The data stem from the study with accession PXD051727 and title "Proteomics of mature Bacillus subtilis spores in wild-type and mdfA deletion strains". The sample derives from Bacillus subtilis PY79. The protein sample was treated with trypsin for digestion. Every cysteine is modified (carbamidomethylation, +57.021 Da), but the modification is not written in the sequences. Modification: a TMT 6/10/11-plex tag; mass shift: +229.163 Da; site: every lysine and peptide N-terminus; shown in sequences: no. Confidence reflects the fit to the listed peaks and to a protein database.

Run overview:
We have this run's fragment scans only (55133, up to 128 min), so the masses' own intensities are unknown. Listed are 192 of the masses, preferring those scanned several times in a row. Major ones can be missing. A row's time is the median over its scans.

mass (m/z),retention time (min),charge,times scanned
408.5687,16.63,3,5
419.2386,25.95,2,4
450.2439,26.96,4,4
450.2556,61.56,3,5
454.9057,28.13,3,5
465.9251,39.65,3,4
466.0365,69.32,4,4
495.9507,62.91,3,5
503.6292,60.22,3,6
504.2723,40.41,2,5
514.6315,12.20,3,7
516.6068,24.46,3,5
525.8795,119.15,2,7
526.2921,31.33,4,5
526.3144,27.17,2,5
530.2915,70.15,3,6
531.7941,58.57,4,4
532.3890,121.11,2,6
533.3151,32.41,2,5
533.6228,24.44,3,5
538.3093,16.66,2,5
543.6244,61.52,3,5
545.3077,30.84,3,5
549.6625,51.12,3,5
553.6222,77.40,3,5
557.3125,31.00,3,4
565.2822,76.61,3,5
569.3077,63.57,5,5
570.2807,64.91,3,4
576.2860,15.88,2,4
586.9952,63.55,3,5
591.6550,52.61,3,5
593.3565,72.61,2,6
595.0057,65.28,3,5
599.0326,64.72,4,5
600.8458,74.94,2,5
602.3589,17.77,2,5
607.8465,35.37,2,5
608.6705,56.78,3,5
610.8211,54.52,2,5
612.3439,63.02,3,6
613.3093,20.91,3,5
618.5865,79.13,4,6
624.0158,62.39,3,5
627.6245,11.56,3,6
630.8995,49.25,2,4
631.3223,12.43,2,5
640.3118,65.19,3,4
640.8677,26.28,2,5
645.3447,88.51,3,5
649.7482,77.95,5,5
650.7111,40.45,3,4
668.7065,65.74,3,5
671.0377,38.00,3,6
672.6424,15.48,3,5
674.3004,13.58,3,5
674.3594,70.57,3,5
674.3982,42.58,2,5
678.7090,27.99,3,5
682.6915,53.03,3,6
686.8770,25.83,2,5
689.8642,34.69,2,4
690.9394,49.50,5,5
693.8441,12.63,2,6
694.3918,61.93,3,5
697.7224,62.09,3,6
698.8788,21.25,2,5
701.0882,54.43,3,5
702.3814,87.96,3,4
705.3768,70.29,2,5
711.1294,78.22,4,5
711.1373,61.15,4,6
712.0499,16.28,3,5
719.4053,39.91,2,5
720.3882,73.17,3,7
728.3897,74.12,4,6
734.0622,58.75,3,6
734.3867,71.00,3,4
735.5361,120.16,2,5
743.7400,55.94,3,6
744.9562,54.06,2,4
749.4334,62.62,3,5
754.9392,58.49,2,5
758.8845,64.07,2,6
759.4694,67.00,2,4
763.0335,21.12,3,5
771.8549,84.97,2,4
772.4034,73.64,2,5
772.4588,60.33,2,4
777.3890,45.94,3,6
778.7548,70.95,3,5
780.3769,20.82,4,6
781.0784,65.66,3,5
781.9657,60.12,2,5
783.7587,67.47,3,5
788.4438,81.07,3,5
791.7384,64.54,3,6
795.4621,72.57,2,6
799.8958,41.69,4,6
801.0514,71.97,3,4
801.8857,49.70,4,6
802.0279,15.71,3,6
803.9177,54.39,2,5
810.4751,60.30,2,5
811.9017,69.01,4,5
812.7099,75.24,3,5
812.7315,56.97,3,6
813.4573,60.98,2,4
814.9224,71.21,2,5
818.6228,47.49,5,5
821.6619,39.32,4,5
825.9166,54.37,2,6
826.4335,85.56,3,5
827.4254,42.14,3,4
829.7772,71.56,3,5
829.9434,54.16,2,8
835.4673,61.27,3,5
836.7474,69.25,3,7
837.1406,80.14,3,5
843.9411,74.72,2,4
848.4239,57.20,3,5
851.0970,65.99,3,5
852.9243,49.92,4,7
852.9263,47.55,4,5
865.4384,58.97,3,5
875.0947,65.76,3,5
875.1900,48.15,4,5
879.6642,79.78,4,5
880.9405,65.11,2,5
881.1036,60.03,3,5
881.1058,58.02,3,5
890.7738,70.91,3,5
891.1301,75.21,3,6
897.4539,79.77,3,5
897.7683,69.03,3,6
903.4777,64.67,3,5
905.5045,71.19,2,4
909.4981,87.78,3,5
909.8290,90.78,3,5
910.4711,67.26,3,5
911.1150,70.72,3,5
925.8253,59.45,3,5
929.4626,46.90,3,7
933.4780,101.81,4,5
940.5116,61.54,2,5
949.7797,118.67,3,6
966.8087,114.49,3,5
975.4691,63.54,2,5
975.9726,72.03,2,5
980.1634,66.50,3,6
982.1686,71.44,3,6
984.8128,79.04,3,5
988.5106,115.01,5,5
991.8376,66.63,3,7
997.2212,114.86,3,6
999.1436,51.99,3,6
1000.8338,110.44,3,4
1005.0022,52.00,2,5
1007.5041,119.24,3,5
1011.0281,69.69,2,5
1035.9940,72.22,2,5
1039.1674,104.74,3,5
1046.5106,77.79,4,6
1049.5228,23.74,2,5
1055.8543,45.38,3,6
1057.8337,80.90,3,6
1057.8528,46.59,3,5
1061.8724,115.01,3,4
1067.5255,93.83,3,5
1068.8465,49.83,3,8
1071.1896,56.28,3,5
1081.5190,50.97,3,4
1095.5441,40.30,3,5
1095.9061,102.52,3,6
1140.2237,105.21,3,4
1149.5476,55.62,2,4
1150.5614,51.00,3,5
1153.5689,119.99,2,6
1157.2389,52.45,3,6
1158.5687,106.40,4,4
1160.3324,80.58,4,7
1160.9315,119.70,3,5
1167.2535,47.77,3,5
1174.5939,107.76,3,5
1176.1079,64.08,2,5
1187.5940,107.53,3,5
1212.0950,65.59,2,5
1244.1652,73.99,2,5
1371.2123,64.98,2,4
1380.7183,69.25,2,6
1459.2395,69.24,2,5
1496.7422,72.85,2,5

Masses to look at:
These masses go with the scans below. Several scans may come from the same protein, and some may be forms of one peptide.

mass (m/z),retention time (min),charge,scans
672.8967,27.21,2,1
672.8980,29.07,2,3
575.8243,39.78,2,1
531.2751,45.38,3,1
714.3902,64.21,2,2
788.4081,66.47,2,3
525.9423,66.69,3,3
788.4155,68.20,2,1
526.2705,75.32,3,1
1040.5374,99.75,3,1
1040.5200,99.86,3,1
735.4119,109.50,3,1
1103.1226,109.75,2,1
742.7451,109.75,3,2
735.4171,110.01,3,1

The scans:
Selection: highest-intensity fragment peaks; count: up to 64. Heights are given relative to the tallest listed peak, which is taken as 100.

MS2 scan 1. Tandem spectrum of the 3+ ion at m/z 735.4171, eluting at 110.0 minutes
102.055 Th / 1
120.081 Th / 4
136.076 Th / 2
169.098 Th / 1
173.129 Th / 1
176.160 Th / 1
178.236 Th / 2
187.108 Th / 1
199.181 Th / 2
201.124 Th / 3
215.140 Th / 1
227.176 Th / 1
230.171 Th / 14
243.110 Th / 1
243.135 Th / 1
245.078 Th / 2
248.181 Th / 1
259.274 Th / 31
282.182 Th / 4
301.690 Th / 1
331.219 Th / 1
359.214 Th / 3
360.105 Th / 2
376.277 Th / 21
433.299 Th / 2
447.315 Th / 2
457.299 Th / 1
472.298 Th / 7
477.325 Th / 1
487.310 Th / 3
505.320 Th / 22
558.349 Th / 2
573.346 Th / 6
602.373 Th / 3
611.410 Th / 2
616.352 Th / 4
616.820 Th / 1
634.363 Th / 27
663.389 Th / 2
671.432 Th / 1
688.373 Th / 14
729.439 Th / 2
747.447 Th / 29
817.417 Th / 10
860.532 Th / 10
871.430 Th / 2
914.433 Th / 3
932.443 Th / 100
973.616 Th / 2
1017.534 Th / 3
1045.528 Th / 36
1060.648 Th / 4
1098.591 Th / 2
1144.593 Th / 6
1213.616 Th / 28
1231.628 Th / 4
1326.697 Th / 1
Likeliest peptide: EITDEDLVSLILEEK 0.99
From: 2-isopropylmalate synthase (leuA, P94565)
What each peak is: imm E at 102.055; internal VS-H2O at 169.098; internal SL-CO at 173.129; internal VS at 187.108; internal LI-CO at 199.181; internal SL at 201.124; internal IT at 215.140; internal LI at 227.176; cleaved tag at 230.171; internal LE at 243.135; internal DE at 245.078; a_1+ at 331.219; b_1+ at 359.214; internal DED at 360.105; y_1+ at 376.277; b_2+ at 472.298; y_6++ at 487.310; y_2+ at 505.320; b_3+ at 573.346; y_3-H2O+ at 616.352; y_3+ at 634.363; b_4+ at 688.373; y_4-H2O+ at 729.439; y_4+ at 747.447; b_5+ at 817.417; y_5+ at 860.532; b_6-H2O+ at 914.433; b_6+ at 932.443; y_6+ at 973.616; a_7+ at 1017.534; b_7+ at 1045.528; y_7+ at 1060.648; b_8+ at 1144.593; b_9-H2O+ at 1213.616; b_9+ at 1231.628; b_10-H2O+ at 1326.697

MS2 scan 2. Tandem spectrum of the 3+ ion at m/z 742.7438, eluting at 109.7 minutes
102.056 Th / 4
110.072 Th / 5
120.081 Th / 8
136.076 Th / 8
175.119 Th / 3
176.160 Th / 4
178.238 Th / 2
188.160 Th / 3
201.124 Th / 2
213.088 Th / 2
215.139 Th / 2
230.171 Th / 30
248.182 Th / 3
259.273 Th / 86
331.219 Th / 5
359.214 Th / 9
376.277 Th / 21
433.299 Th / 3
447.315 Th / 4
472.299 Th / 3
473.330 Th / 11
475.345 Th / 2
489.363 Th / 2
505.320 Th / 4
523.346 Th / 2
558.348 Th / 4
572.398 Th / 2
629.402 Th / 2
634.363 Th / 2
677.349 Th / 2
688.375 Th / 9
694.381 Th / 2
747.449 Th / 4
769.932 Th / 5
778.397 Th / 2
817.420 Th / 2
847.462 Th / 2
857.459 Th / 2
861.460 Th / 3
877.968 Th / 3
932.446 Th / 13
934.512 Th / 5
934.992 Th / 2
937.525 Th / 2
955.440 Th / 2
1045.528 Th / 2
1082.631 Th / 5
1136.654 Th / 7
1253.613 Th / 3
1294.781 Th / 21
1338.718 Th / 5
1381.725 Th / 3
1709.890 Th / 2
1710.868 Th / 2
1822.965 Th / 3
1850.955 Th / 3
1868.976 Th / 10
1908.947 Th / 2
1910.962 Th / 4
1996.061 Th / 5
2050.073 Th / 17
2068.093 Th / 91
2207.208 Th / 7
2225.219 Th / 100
Likeliest peptide: none found

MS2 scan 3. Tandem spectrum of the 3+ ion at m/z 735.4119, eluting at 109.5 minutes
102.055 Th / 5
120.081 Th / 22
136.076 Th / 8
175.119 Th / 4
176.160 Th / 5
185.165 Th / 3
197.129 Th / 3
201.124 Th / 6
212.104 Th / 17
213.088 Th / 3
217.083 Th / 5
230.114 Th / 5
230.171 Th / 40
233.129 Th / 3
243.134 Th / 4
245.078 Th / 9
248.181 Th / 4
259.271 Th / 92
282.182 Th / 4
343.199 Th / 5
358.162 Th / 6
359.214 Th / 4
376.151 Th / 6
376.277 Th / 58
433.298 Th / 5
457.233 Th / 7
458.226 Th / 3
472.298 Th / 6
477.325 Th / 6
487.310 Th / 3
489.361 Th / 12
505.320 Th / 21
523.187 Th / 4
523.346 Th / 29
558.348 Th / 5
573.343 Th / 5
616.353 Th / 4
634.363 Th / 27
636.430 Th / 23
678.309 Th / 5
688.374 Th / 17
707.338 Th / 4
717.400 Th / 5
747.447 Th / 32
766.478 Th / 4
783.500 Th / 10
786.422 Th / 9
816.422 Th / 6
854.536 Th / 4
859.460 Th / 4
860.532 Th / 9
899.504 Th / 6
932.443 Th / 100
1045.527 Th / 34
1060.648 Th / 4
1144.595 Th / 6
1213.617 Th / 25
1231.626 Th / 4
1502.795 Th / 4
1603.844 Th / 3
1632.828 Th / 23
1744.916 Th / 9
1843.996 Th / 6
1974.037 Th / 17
The same precursor as scan 1. Shared peaks include that scan's b_9+, y_1+, y_2+, y_3+, y_4+, y_5+, y_6++ and y_7+.
Likeliest peptide: EITDEDLVSLILEEK 0.99
From: 2-isopropylmalate synthase (leuA, P94565)
What each peak is: imm E at 102.055; internal SL at 201.124; internal TD at 217.083; cleaved tag at 230.171; internal LE at 243.134; internal DE at 245.078; internal EDL at 358.162; b_1+ at 359.214; y_1+ at 376.277; internal EDLV at 457.233; b_2+ at 472.298; y_6++ at 487.310; y_2+ at 505.320; b_3+ at 573.343; y_3-H2O+ at 616.353; y_3+ at 634.363; b_4+ at 688.374; y_4+ at 747.447; y_5+ at 860.532; b_6+ at 932.443; b_7+ at 1045.527; y_7+ at 1060.648; b_8+ at 1144.595; b_9-H2O+ at 1213.617; b_9+ at 1231.626

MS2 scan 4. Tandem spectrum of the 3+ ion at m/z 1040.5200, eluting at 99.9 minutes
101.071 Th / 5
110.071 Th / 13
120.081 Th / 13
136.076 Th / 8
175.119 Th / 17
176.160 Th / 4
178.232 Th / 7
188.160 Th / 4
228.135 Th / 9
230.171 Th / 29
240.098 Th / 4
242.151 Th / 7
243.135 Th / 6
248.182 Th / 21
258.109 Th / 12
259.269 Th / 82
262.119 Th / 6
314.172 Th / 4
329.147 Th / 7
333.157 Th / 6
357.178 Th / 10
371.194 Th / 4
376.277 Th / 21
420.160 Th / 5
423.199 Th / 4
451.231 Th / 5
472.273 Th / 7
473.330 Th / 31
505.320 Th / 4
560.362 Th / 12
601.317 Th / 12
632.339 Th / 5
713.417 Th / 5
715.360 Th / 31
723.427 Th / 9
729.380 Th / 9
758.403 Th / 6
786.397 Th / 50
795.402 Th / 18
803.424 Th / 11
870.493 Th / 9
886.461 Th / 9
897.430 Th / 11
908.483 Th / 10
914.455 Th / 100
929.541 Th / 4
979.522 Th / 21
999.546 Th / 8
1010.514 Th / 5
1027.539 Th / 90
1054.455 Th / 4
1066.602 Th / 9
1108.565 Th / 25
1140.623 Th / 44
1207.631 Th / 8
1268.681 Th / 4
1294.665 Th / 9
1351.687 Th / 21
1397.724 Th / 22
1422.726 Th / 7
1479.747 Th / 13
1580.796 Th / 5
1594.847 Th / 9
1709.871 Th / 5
Likeliest peptide: NQENAQLIQEAATGAGSVEAIYNTLER 0.90
From: 2-isopropylmalate synthase (leuA, P94565)
What each peak is: imm Q at 101.071; imm Y at 136.076; y_1+ at 175.119; cleaved tag at 230.171; internal QE-H2O at 240.098; internal QL at 242.151; internal LE at 243.135; internal QE at 258.109; internal EAI at 314.172; internal QEA at 329.147; internal IQE at 371.194; b_2+ at 472.273; b_3+ at 601.317; y_5+ at 632.339; b_4+ at 715.360; a_5+ at 758.403; b_5+ at 786.397; y_6+ at 795.402; a_6+ at 886.461; b_6-NH3+ at 897.430; y_7+ at 908.483; b_6+ at 914.455; y_8+ at 979.522; a_7+ at 999.546; b_7-NH3+ at 1010.514; b_7+ at 1027.539; y_9+ at 1108.565; b_8+ at 1140.623; y_10+ at 1207.631; b_9+ at 1268.681; y_11+ at 1294.665; y_12+ at 1351.687; b_10+ at 1397.724; y_13+ at 1422.726; y_14+ at 1479.747; y_15+ at 1580.796

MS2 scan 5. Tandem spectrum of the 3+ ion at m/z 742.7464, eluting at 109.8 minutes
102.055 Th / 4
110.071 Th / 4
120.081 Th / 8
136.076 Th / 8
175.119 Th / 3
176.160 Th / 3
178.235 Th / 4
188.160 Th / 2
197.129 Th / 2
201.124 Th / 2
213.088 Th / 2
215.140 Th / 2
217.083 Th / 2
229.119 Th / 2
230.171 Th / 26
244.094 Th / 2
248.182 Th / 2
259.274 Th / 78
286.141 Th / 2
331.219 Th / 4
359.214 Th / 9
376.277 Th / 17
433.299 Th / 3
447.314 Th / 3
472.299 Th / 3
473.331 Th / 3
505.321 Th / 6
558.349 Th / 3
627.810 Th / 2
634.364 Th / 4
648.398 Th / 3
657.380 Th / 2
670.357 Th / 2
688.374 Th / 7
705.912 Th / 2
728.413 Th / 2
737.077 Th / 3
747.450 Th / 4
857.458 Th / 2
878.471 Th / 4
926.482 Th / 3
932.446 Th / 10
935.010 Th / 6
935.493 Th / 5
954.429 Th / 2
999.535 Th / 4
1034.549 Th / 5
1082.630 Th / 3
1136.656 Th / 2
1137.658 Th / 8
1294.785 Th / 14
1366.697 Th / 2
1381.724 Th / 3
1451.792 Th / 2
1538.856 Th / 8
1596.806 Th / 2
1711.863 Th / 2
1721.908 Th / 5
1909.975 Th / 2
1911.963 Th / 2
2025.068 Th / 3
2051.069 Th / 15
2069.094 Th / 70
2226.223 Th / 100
Likeliest peptide: no confident match

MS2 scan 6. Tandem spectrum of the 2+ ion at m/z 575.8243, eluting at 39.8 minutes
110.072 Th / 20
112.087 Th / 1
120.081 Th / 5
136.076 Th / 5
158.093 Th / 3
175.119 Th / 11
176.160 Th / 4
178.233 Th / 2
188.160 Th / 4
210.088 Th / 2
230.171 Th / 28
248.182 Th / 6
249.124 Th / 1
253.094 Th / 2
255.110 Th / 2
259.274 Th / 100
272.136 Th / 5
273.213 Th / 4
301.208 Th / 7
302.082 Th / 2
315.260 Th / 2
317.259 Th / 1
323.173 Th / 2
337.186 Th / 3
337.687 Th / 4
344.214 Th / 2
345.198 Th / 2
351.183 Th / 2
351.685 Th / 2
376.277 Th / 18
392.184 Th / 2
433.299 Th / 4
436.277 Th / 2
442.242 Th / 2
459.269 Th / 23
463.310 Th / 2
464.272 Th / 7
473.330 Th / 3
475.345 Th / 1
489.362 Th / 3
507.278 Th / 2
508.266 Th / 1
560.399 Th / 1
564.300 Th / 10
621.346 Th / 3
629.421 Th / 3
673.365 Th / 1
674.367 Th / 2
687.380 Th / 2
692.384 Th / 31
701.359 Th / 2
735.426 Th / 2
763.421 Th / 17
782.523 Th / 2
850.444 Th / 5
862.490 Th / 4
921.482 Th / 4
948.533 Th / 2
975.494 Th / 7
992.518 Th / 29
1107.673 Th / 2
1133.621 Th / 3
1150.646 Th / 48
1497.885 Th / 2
Likeliest peptide: AYLN[Deamidated]AVNR 0.99
From: 2-isopropylmalate synthase (leuA, P94565)
What each peak is: imm R-NH3 at 112.087; imm Y at 136.076; y_1-NH3+ at 158.093; y_1+ at 175.119; cleaved tag at 230.171; y_2-NH3+ at 272.136; a_1+ at 273.213; b_1+ at 301.208; internal YLN[Deamidated] at 392.184; a_2+ at 436.277; y_4-NH3+ at 442.242; y_4+ at 459.269; b_2+ at 464.272; b_4-H2O+ at 674.367; y_6+ at 687.380; b_4+ at 692.384; a_5+ at 735.426; b_5+ at 763.421; y_7+ at 850.444; b_6+ at 862.490; precursor+ at 1150.646

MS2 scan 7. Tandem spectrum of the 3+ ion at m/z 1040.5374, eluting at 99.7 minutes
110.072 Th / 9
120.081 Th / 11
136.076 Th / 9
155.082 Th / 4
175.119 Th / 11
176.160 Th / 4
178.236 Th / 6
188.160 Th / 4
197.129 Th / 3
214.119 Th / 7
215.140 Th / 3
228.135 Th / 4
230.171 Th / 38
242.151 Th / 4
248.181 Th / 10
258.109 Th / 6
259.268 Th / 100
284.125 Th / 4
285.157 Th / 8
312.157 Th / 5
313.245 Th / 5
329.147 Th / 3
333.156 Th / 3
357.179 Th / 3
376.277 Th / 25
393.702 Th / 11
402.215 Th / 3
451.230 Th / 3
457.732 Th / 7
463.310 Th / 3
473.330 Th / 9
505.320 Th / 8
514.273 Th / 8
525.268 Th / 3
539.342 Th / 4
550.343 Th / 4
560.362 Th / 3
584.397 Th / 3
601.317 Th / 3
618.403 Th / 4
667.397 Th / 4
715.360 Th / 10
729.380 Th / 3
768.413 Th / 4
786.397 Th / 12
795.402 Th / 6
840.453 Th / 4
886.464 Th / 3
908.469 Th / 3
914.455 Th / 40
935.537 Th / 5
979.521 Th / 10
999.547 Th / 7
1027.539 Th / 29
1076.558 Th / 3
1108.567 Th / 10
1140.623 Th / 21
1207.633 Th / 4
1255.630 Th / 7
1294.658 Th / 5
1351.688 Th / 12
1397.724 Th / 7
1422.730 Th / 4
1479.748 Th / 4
Same precursor as scan 4 and at about the same time. Recurring here: scan 4's y_6+, y_8+, y_9+, y_10+, y_11+, y_12+, y_13+ and y_14+.
Likeliest peptide: NQENAQLIQEAATGAGSVEAIYNTLER 0.90
From: 2-isopropylmalate synthase (leuA, P94565)
What each peak is: imm Y at 136.076; y_1+ at 175.119; cleaved tag at 230.171; internal QEA at 329.147; b_3+ at 601.317; b_4+ at 715.360; b_5+ at 786.397; y_6+ at 795.402; a_6+ at 886.464; b_6+ at 914.455; y_8+ at 979.521; a_7+ at 999.547; b_7+ at 1027.539; y_9+ at 1108.567; b_8+ at 1140.623; y_10+ at 1207.633; y_11+ at 1294.658; y_12+ at 1351.688; b_10+ at 1397.724; y_13+ at 1422.730; y_14+ at 1479.748

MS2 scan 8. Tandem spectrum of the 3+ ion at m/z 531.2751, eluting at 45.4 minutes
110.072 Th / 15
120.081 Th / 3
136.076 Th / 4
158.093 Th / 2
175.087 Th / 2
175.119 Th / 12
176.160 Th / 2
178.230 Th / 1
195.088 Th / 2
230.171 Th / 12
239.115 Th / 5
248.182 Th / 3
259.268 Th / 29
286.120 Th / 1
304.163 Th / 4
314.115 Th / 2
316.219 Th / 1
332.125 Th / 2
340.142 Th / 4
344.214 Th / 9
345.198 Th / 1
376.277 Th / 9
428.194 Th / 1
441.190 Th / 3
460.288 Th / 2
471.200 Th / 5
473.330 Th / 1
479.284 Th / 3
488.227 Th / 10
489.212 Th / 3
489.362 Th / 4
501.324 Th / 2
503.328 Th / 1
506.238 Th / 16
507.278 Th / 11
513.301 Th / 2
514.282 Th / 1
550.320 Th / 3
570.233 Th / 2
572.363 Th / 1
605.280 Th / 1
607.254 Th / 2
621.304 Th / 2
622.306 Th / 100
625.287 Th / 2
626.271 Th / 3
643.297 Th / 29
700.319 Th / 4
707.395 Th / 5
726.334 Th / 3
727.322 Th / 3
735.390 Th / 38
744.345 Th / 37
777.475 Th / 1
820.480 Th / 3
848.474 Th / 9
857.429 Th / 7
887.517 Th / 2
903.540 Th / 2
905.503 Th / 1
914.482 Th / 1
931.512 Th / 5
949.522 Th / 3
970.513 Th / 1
Likeliest peptide: NYDLITHW[Oxidation]ER 0.75
From: Probable superoxide dismutase [Fe] (sodF, O35023), if the peptide is right
What each peak is: imm H at 110.072; imm Y at 136.076; y_1-NH3+ at 158.093; y_1+ at 175.119; cleaved tag at 230.171; internal TH at 239.115; y_2+ at 304.163; internal W[Oxidation]E-H2O at 314.115; a_1+ at 316.219; internal W[Oxidation]E at 332.125; internal HW[Oxidation] at 340.142; b_1+ at 344.214; internal THW[Oxidation] at 441.190; a_2+ at 479.284; y_3-H2O+ at 488.227; y_3-NH3+ at 489.212; y_3+ at 506.238; b_2+ at 507.278; internal THW[Oxidation]E at 570.233; b_3-NH3+ at 605.280; b_3+ at 622.306; y_4-H2O+ at 625.287; y_4-NH3+ at 626.271; y_4+ at 643.297; a_4+ at 707.395; y_5-H2O+ at 726.334; y_5-NH3+ at 727.322; b_4+ at 735.390; y_5+ at 744.345; a_5+ at 820.480; b_5+ at 848.474; y_6+ at 857.429; b_6-H2O+ at 931.512; b_6+ at 949.522; y_7+ at 970.513

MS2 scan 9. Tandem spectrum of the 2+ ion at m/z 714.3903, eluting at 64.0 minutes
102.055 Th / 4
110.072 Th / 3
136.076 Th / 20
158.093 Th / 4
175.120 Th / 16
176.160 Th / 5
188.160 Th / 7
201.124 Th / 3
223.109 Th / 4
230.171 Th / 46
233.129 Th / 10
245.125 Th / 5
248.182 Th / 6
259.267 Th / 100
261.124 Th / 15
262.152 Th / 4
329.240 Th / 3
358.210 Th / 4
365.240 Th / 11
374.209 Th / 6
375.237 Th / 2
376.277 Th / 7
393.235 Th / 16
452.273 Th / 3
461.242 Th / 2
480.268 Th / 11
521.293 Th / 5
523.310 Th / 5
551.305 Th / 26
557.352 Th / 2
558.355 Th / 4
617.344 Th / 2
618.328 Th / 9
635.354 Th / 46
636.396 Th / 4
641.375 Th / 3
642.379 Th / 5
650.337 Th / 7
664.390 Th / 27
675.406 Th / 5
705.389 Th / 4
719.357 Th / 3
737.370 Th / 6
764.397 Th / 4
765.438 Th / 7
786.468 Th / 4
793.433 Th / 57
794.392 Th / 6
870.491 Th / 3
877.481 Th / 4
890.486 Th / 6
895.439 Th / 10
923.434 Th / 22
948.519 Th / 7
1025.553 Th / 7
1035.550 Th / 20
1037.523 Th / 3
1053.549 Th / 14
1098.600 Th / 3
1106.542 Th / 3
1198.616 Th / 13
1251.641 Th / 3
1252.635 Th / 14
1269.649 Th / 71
Likeliest peptide: YSALEPYISR 0.99
From: Probable superoxide dismutase [Fe] (sodF, O35023)
What each peak is: imm E at 102.055; imm Y at 136.076; y_1-NH3+ at 158.093; y_1+ at 175.120; internal IS at 201.124; cleaved tag at 230.171; internal PY-CO at 233.129; y_2-NH3+ at 245.125; internal PY at 261.124; y_2+ at 262.152; y_3-NH3+ at 358.210; a_1+ at 365.240; internal PYI at 374.209; y_3+ at 375.237; b_1+ at 393.235; a_2+ at 452.273; internal PYIS at 461.242; b_2+ at 480.268; a_3+ at 523.310; b_3+ at 551.305; y_5-H2O+ at 617.344; y_5-NH3+ at 618.328; y_5+ at 635.354; a_4+ at 636.396; b_4+ at 664.390; precursor-H2O++ at 705.389; y_6+ at 764.397; a_5+ at 765.438; b_5+ at 793.433; y_7+ at 877.481; b_6+ at 890.486; y_8+ at 948.519; a_7+ at 1025.553; y_9+ at 1035.550; b_7+ at 1053.549

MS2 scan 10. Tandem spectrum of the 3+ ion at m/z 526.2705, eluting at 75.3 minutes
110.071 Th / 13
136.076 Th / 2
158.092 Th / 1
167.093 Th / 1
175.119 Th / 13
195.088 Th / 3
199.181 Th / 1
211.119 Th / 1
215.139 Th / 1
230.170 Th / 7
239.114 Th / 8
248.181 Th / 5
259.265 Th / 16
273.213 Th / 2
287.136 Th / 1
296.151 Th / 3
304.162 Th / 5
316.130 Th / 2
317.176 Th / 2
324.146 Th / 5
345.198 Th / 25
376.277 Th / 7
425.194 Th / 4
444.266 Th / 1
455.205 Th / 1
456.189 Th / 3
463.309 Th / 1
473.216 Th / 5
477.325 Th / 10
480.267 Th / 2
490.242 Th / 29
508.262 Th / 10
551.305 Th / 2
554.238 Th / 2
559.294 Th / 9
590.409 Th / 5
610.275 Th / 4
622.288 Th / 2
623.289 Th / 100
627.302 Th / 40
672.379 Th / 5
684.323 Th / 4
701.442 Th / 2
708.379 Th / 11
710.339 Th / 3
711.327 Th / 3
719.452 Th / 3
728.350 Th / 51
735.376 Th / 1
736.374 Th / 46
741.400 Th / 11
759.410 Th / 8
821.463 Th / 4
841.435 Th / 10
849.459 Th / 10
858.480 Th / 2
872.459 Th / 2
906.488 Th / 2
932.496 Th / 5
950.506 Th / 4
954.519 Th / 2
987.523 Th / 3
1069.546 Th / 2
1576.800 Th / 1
Likeliest peptide: N[Deamidated]YDLITHWER 0.99
From: Probable superoxide dismutase [Fe] (sodF, O35023)
What each peak is: imm H at 110.071; imm Y at 136.076; y_1-NH3+ at 158.092; y_1+ at 175.119; internal TH-CO at 211.119; internal IT at 215.139; cleaved tag at 230.170; internal TH at 239.114; y_2-NH3+ at 287.136; internal HW-CO at 296.151; y_2+ at 304.162; internal WE at 316.130; internal HW at 324.146; b_1+ at 345.198; internal THW at 425.194; y_3-NH3+ at 473.216; a_2+ at 480.267; y_3+ at 490.242; b_2+ at 508.262; internal THWE at 554.238; y_4-NH3+ at 610.275; b_3+ at 623.289; y_4+ at 627.302; a_4+ at 708.379; y_5-H2O+ at 710.339; y_5-NH3+ at 711.327; y_5+ at 728.350; b_4+ at 736.374; a_5+ at 821.463; y_6+ at 841.435; b_5+ at 849.459; b_6-H2O+ at 932.496; b_6+ at 950.506; y_7+ at 954.519; y_8+ at 1069.546; precursor+ at 1576.800

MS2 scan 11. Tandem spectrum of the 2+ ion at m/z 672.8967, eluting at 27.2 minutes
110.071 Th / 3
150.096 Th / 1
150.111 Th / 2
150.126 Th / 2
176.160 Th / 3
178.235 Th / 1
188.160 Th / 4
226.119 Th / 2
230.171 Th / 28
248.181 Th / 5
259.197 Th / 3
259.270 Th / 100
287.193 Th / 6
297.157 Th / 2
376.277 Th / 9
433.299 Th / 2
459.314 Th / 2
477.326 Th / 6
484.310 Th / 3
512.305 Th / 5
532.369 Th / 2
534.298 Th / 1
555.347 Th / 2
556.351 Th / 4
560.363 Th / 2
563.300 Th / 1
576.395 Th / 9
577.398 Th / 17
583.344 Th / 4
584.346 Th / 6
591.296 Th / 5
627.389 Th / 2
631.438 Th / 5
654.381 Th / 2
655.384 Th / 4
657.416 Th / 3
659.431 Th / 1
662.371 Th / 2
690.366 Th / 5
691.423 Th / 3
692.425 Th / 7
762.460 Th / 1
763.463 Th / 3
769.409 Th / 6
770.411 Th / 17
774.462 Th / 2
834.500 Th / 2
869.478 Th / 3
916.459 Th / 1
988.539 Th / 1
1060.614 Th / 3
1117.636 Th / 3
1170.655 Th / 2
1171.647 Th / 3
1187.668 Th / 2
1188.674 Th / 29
Likeliest peptide: GPQAAN[Deamidated]VTK 0.99
From: Cold shock protein CspB (cspB, P32081)
What each peak is: cleaved tag at 230.171; a_1+ at 259.197; b_1+ at 287.193; y_1+ at 376.277; y_2-H2O+ at 459.314; y_2+ at 477.326; a_3+ at 484.310; b_3+ at 512.305; a_4+ at 555.347; y_3+ at 576.395; b_4+ at 583.344; b_5+ at 654.381; y_4+ at 691.423; y_5+ at 762.460; b_6+ at 769.409

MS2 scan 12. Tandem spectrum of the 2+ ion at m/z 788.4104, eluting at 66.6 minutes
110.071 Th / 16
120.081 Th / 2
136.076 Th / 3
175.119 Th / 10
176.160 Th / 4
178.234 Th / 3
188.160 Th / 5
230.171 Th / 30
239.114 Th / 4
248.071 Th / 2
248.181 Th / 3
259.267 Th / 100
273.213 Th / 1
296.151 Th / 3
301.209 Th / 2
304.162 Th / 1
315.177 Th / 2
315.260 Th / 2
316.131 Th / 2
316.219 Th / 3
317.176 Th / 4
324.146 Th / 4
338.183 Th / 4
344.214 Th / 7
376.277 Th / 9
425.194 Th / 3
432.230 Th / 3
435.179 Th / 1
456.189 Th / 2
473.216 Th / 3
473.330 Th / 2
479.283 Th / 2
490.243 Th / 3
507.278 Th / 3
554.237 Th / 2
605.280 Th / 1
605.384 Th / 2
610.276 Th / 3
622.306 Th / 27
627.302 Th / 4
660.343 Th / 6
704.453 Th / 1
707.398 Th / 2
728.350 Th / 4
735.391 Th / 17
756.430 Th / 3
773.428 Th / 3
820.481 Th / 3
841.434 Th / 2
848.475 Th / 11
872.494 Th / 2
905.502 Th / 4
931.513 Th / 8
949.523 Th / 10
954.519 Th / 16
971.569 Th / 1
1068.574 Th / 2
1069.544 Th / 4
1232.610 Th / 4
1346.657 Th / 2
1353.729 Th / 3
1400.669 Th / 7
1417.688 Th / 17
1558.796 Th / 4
Relative to scan 10, this peptide measures about 0.98 Da lighter. Recurring here: scan 10's y_1+, y_2+, y_3+, y_4+, y_5+, y_6+, y_7+ and y_8+. Moved by the same mass: scan 10's b_1+ to 344.214, b_2+ to 507.278, b_3+ to 622.306, b_4+ to 735.391, b_5+ to 848.475.
Likeliest peptide: NYDLITHWER 0.99
From: Probable superoxide dismutase [Fe] (sodF, O35023)
What each peak is: imm H at 110.071; imm Y at 136.076; y_1+ at 175.119; cleaved tag at 230.171; y_2+ at 304.162; a_1+ at 316.219; b_1+ at 344.214; internal THW at 425.194; y_3-NH3+ at 473.216; a_2+ at 479.283; y_3+ at 490.243; b_2+ at 507.278; internal THWE at 554.237; b_3-NH3+ at 605.280; y_4-NH3+ at 610.276; b_3+ at 622.306; y_4+ at 627.302; a_4+ at 707.398; y_5+ at 728.350; b_4+ at 735.391; a_5+ at 820.481; y_6+ at 841.434; b_5+ at 848.475; b_6-H2O+ at 931.513; b_6+ at 949.523; y_7+ at 954.519; b_7-H2O+ at 1068.574; y_8+ at 1069.544; y_9+ at 1232.610

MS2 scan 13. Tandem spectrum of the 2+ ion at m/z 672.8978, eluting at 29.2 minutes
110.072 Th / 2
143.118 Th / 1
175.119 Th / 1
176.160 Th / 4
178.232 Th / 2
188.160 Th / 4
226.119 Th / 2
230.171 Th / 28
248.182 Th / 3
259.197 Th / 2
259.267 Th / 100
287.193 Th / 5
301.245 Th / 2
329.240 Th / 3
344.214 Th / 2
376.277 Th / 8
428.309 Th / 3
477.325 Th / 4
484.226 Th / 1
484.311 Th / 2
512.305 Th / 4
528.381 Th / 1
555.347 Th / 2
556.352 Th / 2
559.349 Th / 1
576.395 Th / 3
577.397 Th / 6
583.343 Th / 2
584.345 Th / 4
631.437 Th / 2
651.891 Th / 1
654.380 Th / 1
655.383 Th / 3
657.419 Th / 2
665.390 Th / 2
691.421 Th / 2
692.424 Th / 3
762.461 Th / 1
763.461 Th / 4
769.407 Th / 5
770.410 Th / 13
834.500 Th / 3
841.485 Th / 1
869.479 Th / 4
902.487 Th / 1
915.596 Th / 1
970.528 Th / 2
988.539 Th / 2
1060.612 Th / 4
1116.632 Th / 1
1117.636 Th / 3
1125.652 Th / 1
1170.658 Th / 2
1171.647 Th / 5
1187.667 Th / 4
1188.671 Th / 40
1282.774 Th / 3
The same precursor as scan 11, but 2 min later. Recurring here: that scan's b_4+, b_5+, b_6+, y_1+, y_2+, y_3+, y_4+ and y_5+.
Likeliest peptide: GPQAAN[Deamidated]VTK 0.90
From: Cold shock protein CspB (cspB, P32081)
What each peak is: cleaved tag at 230.171; a_1+ at 259.197; b_1+ at 287.193; y_1+ at 376.277; y_2+ at 477.325; a_3+ at 484.311; b_3+ at 512.305; a_4+ at 555.347; y_3+ at 576.395; b_4+ at 583.343; b_5+ at 654.380; y_4+ at 691.421; y_5+ at 762.461; b_6+ at 769.407

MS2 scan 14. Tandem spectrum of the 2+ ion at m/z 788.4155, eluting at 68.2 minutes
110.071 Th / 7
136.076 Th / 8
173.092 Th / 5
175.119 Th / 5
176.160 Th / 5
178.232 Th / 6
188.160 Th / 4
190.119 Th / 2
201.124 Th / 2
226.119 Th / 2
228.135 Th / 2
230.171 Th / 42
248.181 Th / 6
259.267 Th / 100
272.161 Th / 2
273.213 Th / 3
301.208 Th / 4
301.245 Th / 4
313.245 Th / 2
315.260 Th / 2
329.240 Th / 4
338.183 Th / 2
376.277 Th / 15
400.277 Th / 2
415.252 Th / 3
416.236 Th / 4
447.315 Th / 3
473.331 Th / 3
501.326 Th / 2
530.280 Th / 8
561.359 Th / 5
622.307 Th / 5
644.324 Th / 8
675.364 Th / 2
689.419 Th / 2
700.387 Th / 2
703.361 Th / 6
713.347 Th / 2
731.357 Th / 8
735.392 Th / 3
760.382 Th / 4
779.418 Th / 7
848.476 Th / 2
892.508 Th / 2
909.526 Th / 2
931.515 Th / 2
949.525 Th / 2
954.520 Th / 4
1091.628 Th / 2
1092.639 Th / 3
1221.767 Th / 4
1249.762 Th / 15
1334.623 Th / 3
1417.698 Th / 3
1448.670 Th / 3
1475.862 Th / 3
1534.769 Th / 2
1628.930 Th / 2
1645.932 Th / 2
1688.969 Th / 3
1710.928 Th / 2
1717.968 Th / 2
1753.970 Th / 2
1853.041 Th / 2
The same precursor as scan 12, but 2 min later. Shared peaks include scan 12's b_3+, b_4+, b_5+, b_6+, y_1+ and y_7+.
Likeliest peptide: NYDLITHWER 0.90
From: Probable superoxide dismutase [Fe] (sodF, O35023)
What each peak is: imm H at 110.071; imm Y at 136.076; y_1+ at 175.119; cleaved tag at 230.171; b_3+ at 622.307; b_4+ at 735.392; b_5+ at 848.476; b_6-H2O+ at 931.515; b_6+ at 949.525; y_7+ at 954.520

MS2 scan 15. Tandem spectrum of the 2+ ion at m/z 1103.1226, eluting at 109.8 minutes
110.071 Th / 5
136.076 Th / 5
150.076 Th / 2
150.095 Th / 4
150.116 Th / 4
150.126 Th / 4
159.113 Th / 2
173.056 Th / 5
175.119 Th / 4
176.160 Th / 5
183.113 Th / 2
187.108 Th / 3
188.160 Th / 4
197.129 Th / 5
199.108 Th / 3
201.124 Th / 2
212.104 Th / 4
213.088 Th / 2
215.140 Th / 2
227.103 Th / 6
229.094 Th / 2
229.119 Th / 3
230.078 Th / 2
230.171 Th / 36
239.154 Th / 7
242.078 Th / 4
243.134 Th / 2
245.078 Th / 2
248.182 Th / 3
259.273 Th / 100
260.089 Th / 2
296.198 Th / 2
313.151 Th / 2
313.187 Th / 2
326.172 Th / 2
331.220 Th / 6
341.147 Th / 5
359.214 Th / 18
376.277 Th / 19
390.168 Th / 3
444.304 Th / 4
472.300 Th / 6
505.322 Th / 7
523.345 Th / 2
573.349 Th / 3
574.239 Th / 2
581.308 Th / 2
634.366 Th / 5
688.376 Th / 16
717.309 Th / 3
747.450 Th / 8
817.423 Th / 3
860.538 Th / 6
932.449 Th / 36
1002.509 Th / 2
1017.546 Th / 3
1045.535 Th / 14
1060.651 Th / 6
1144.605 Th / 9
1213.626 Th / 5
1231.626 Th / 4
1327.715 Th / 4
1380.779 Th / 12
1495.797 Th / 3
Likeliest peptide: EITDEDLVSLILEEK via the M+1 peak 0.99
From: 2-isopropylmalate synthase (leuA, P94565)
What each peak is: cleaved tag at 230.171; a_1+ at 331.220; b_1+ at 359.214; y_1+ at 376.277; a_2+ at 444.304; b_2+ at 472.300; y_2+ at 505.322; b_3+ at 573.349; y_3+ at 634.366; b_4+ at 688.376; y_4+ at 747.450; b_5+ at 817.423; y_5+ at 860.538; b_6+ at 932.449; b_7+ at 1045.535; y_7+ at 1060.651; b_8+ at 1144.605; b_9-H2O+ at 1213.626; b_9+ at 1231.626

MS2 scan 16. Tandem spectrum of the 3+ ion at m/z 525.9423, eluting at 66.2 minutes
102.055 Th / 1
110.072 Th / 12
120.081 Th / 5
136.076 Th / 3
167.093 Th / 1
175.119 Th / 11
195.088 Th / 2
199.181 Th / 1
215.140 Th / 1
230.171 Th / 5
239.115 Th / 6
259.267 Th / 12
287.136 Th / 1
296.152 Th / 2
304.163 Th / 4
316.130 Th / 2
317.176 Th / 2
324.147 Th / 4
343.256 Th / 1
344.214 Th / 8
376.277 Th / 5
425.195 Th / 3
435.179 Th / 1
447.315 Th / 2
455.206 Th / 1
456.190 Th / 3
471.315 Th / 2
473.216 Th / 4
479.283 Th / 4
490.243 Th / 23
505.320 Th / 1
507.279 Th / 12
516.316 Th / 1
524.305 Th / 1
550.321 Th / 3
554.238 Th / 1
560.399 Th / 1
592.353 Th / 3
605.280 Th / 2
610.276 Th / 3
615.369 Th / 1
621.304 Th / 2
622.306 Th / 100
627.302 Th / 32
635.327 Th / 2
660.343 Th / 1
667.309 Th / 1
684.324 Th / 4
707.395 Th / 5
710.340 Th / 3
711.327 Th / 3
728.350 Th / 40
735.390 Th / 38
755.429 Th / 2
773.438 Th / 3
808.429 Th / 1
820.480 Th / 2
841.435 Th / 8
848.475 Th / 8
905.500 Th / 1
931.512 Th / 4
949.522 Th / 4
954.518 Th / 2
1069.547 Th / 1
Same neutral mass as scan 12, at another charge and at about the same time. Recurring here: scan 12's y_1+, y_2+, y_3+, y_4+, y_5+, y_6+, y_7+ and y_8+.
Likeliest peptide: NYDLITHWER 0.99
From: Probable superoxide dismutase [Fe] (sodF, O35023)
What each peak is: imm E at 102.055; imm H at 110.072; imm Y at 136.076; y_1+ at 175.119; internal IT at 215.140; cleaved tag at 230.171; internal TH at 239.115; y_2-NH3+ at 287.136; internal HW-CO at 296.152; y_2+ at 304.163; internal WE at 316.130; internal HW at 324.147; b_1+ at 344.214; internal THW at 425.195; y_3-NH3+ at 473.216; a_2+ at 479.283; y_3+ at 490.243; b_2+ at 507.279; internal THWE at 554.238; b_3-NH3+ at 605.280; y_4-NH3+ at 610.276; b_3+ at 622.306; y_4+ at 627.302; a_4+ at 707.395; y_5-H2O+ at 710.340; y_5-NH3+ at 711.327; y_5+ at 728.350; b_4+ at 735.390; a_5+ at 820.480; y_6+ at 841.435; b_5+ at 848.475; b_6-H2O+ at 931.512; b_6+ at 949.522; y_7+ at 954.518; y_8+ at 1069.547

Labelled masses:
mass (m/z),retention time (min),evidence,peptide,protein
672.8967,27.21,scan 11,GPQAAN[Deamidated]VTK,cspB
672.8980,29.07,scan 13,GPQAAN[Deamidated]VTK,cspB
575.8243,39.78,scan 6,AYLN[Deamidated]AVNR,leuA
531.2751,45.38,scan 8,NYDLITHW[Oxidation]ER (uncertain),"sodF, if the peptide is right"
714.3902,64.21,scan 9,YSALEPYISR,sodF
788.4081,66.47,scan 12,NYDLITHWER,sodF
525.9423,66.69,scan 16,NYDLITHWER,sodF
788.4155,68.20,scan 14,NYDLITHWER,sodF
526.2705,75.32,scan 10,N[Deamidated]YDLITHWER,sodF
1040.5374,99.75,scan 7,NQENAQLIQEAATGAGSVEAIYNTLER,leuA
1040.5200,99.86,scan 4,NQENAQLIQEAATGAGSVEAIYNTLER,leuA
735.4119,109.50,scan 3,EITDEDLVSLILEEK,leuA
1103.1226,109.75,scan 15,EITDEDLVSLILEEK via the M+1 peak,leuA
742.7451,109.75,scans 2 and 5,no label,-
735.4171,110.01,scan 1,EITDEDLVSLILEEK,leuA

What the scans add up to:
- Scans 1, 3, 4, 6, 7 and 15: 3 peptides of 2-isopropylmalate synthase (leuA, P94565). These scans cover residues 368-382, 413-439 and 492-499 of its 518 residues.
- Scans 9, 10, 12, 14 and 16: 2 peptides of Probable superoxide dismutase [Fe] (sodF, O35023). These scans cover residues 89-98 and 131-140 of its 281 residues. Scan 8 may belong here too.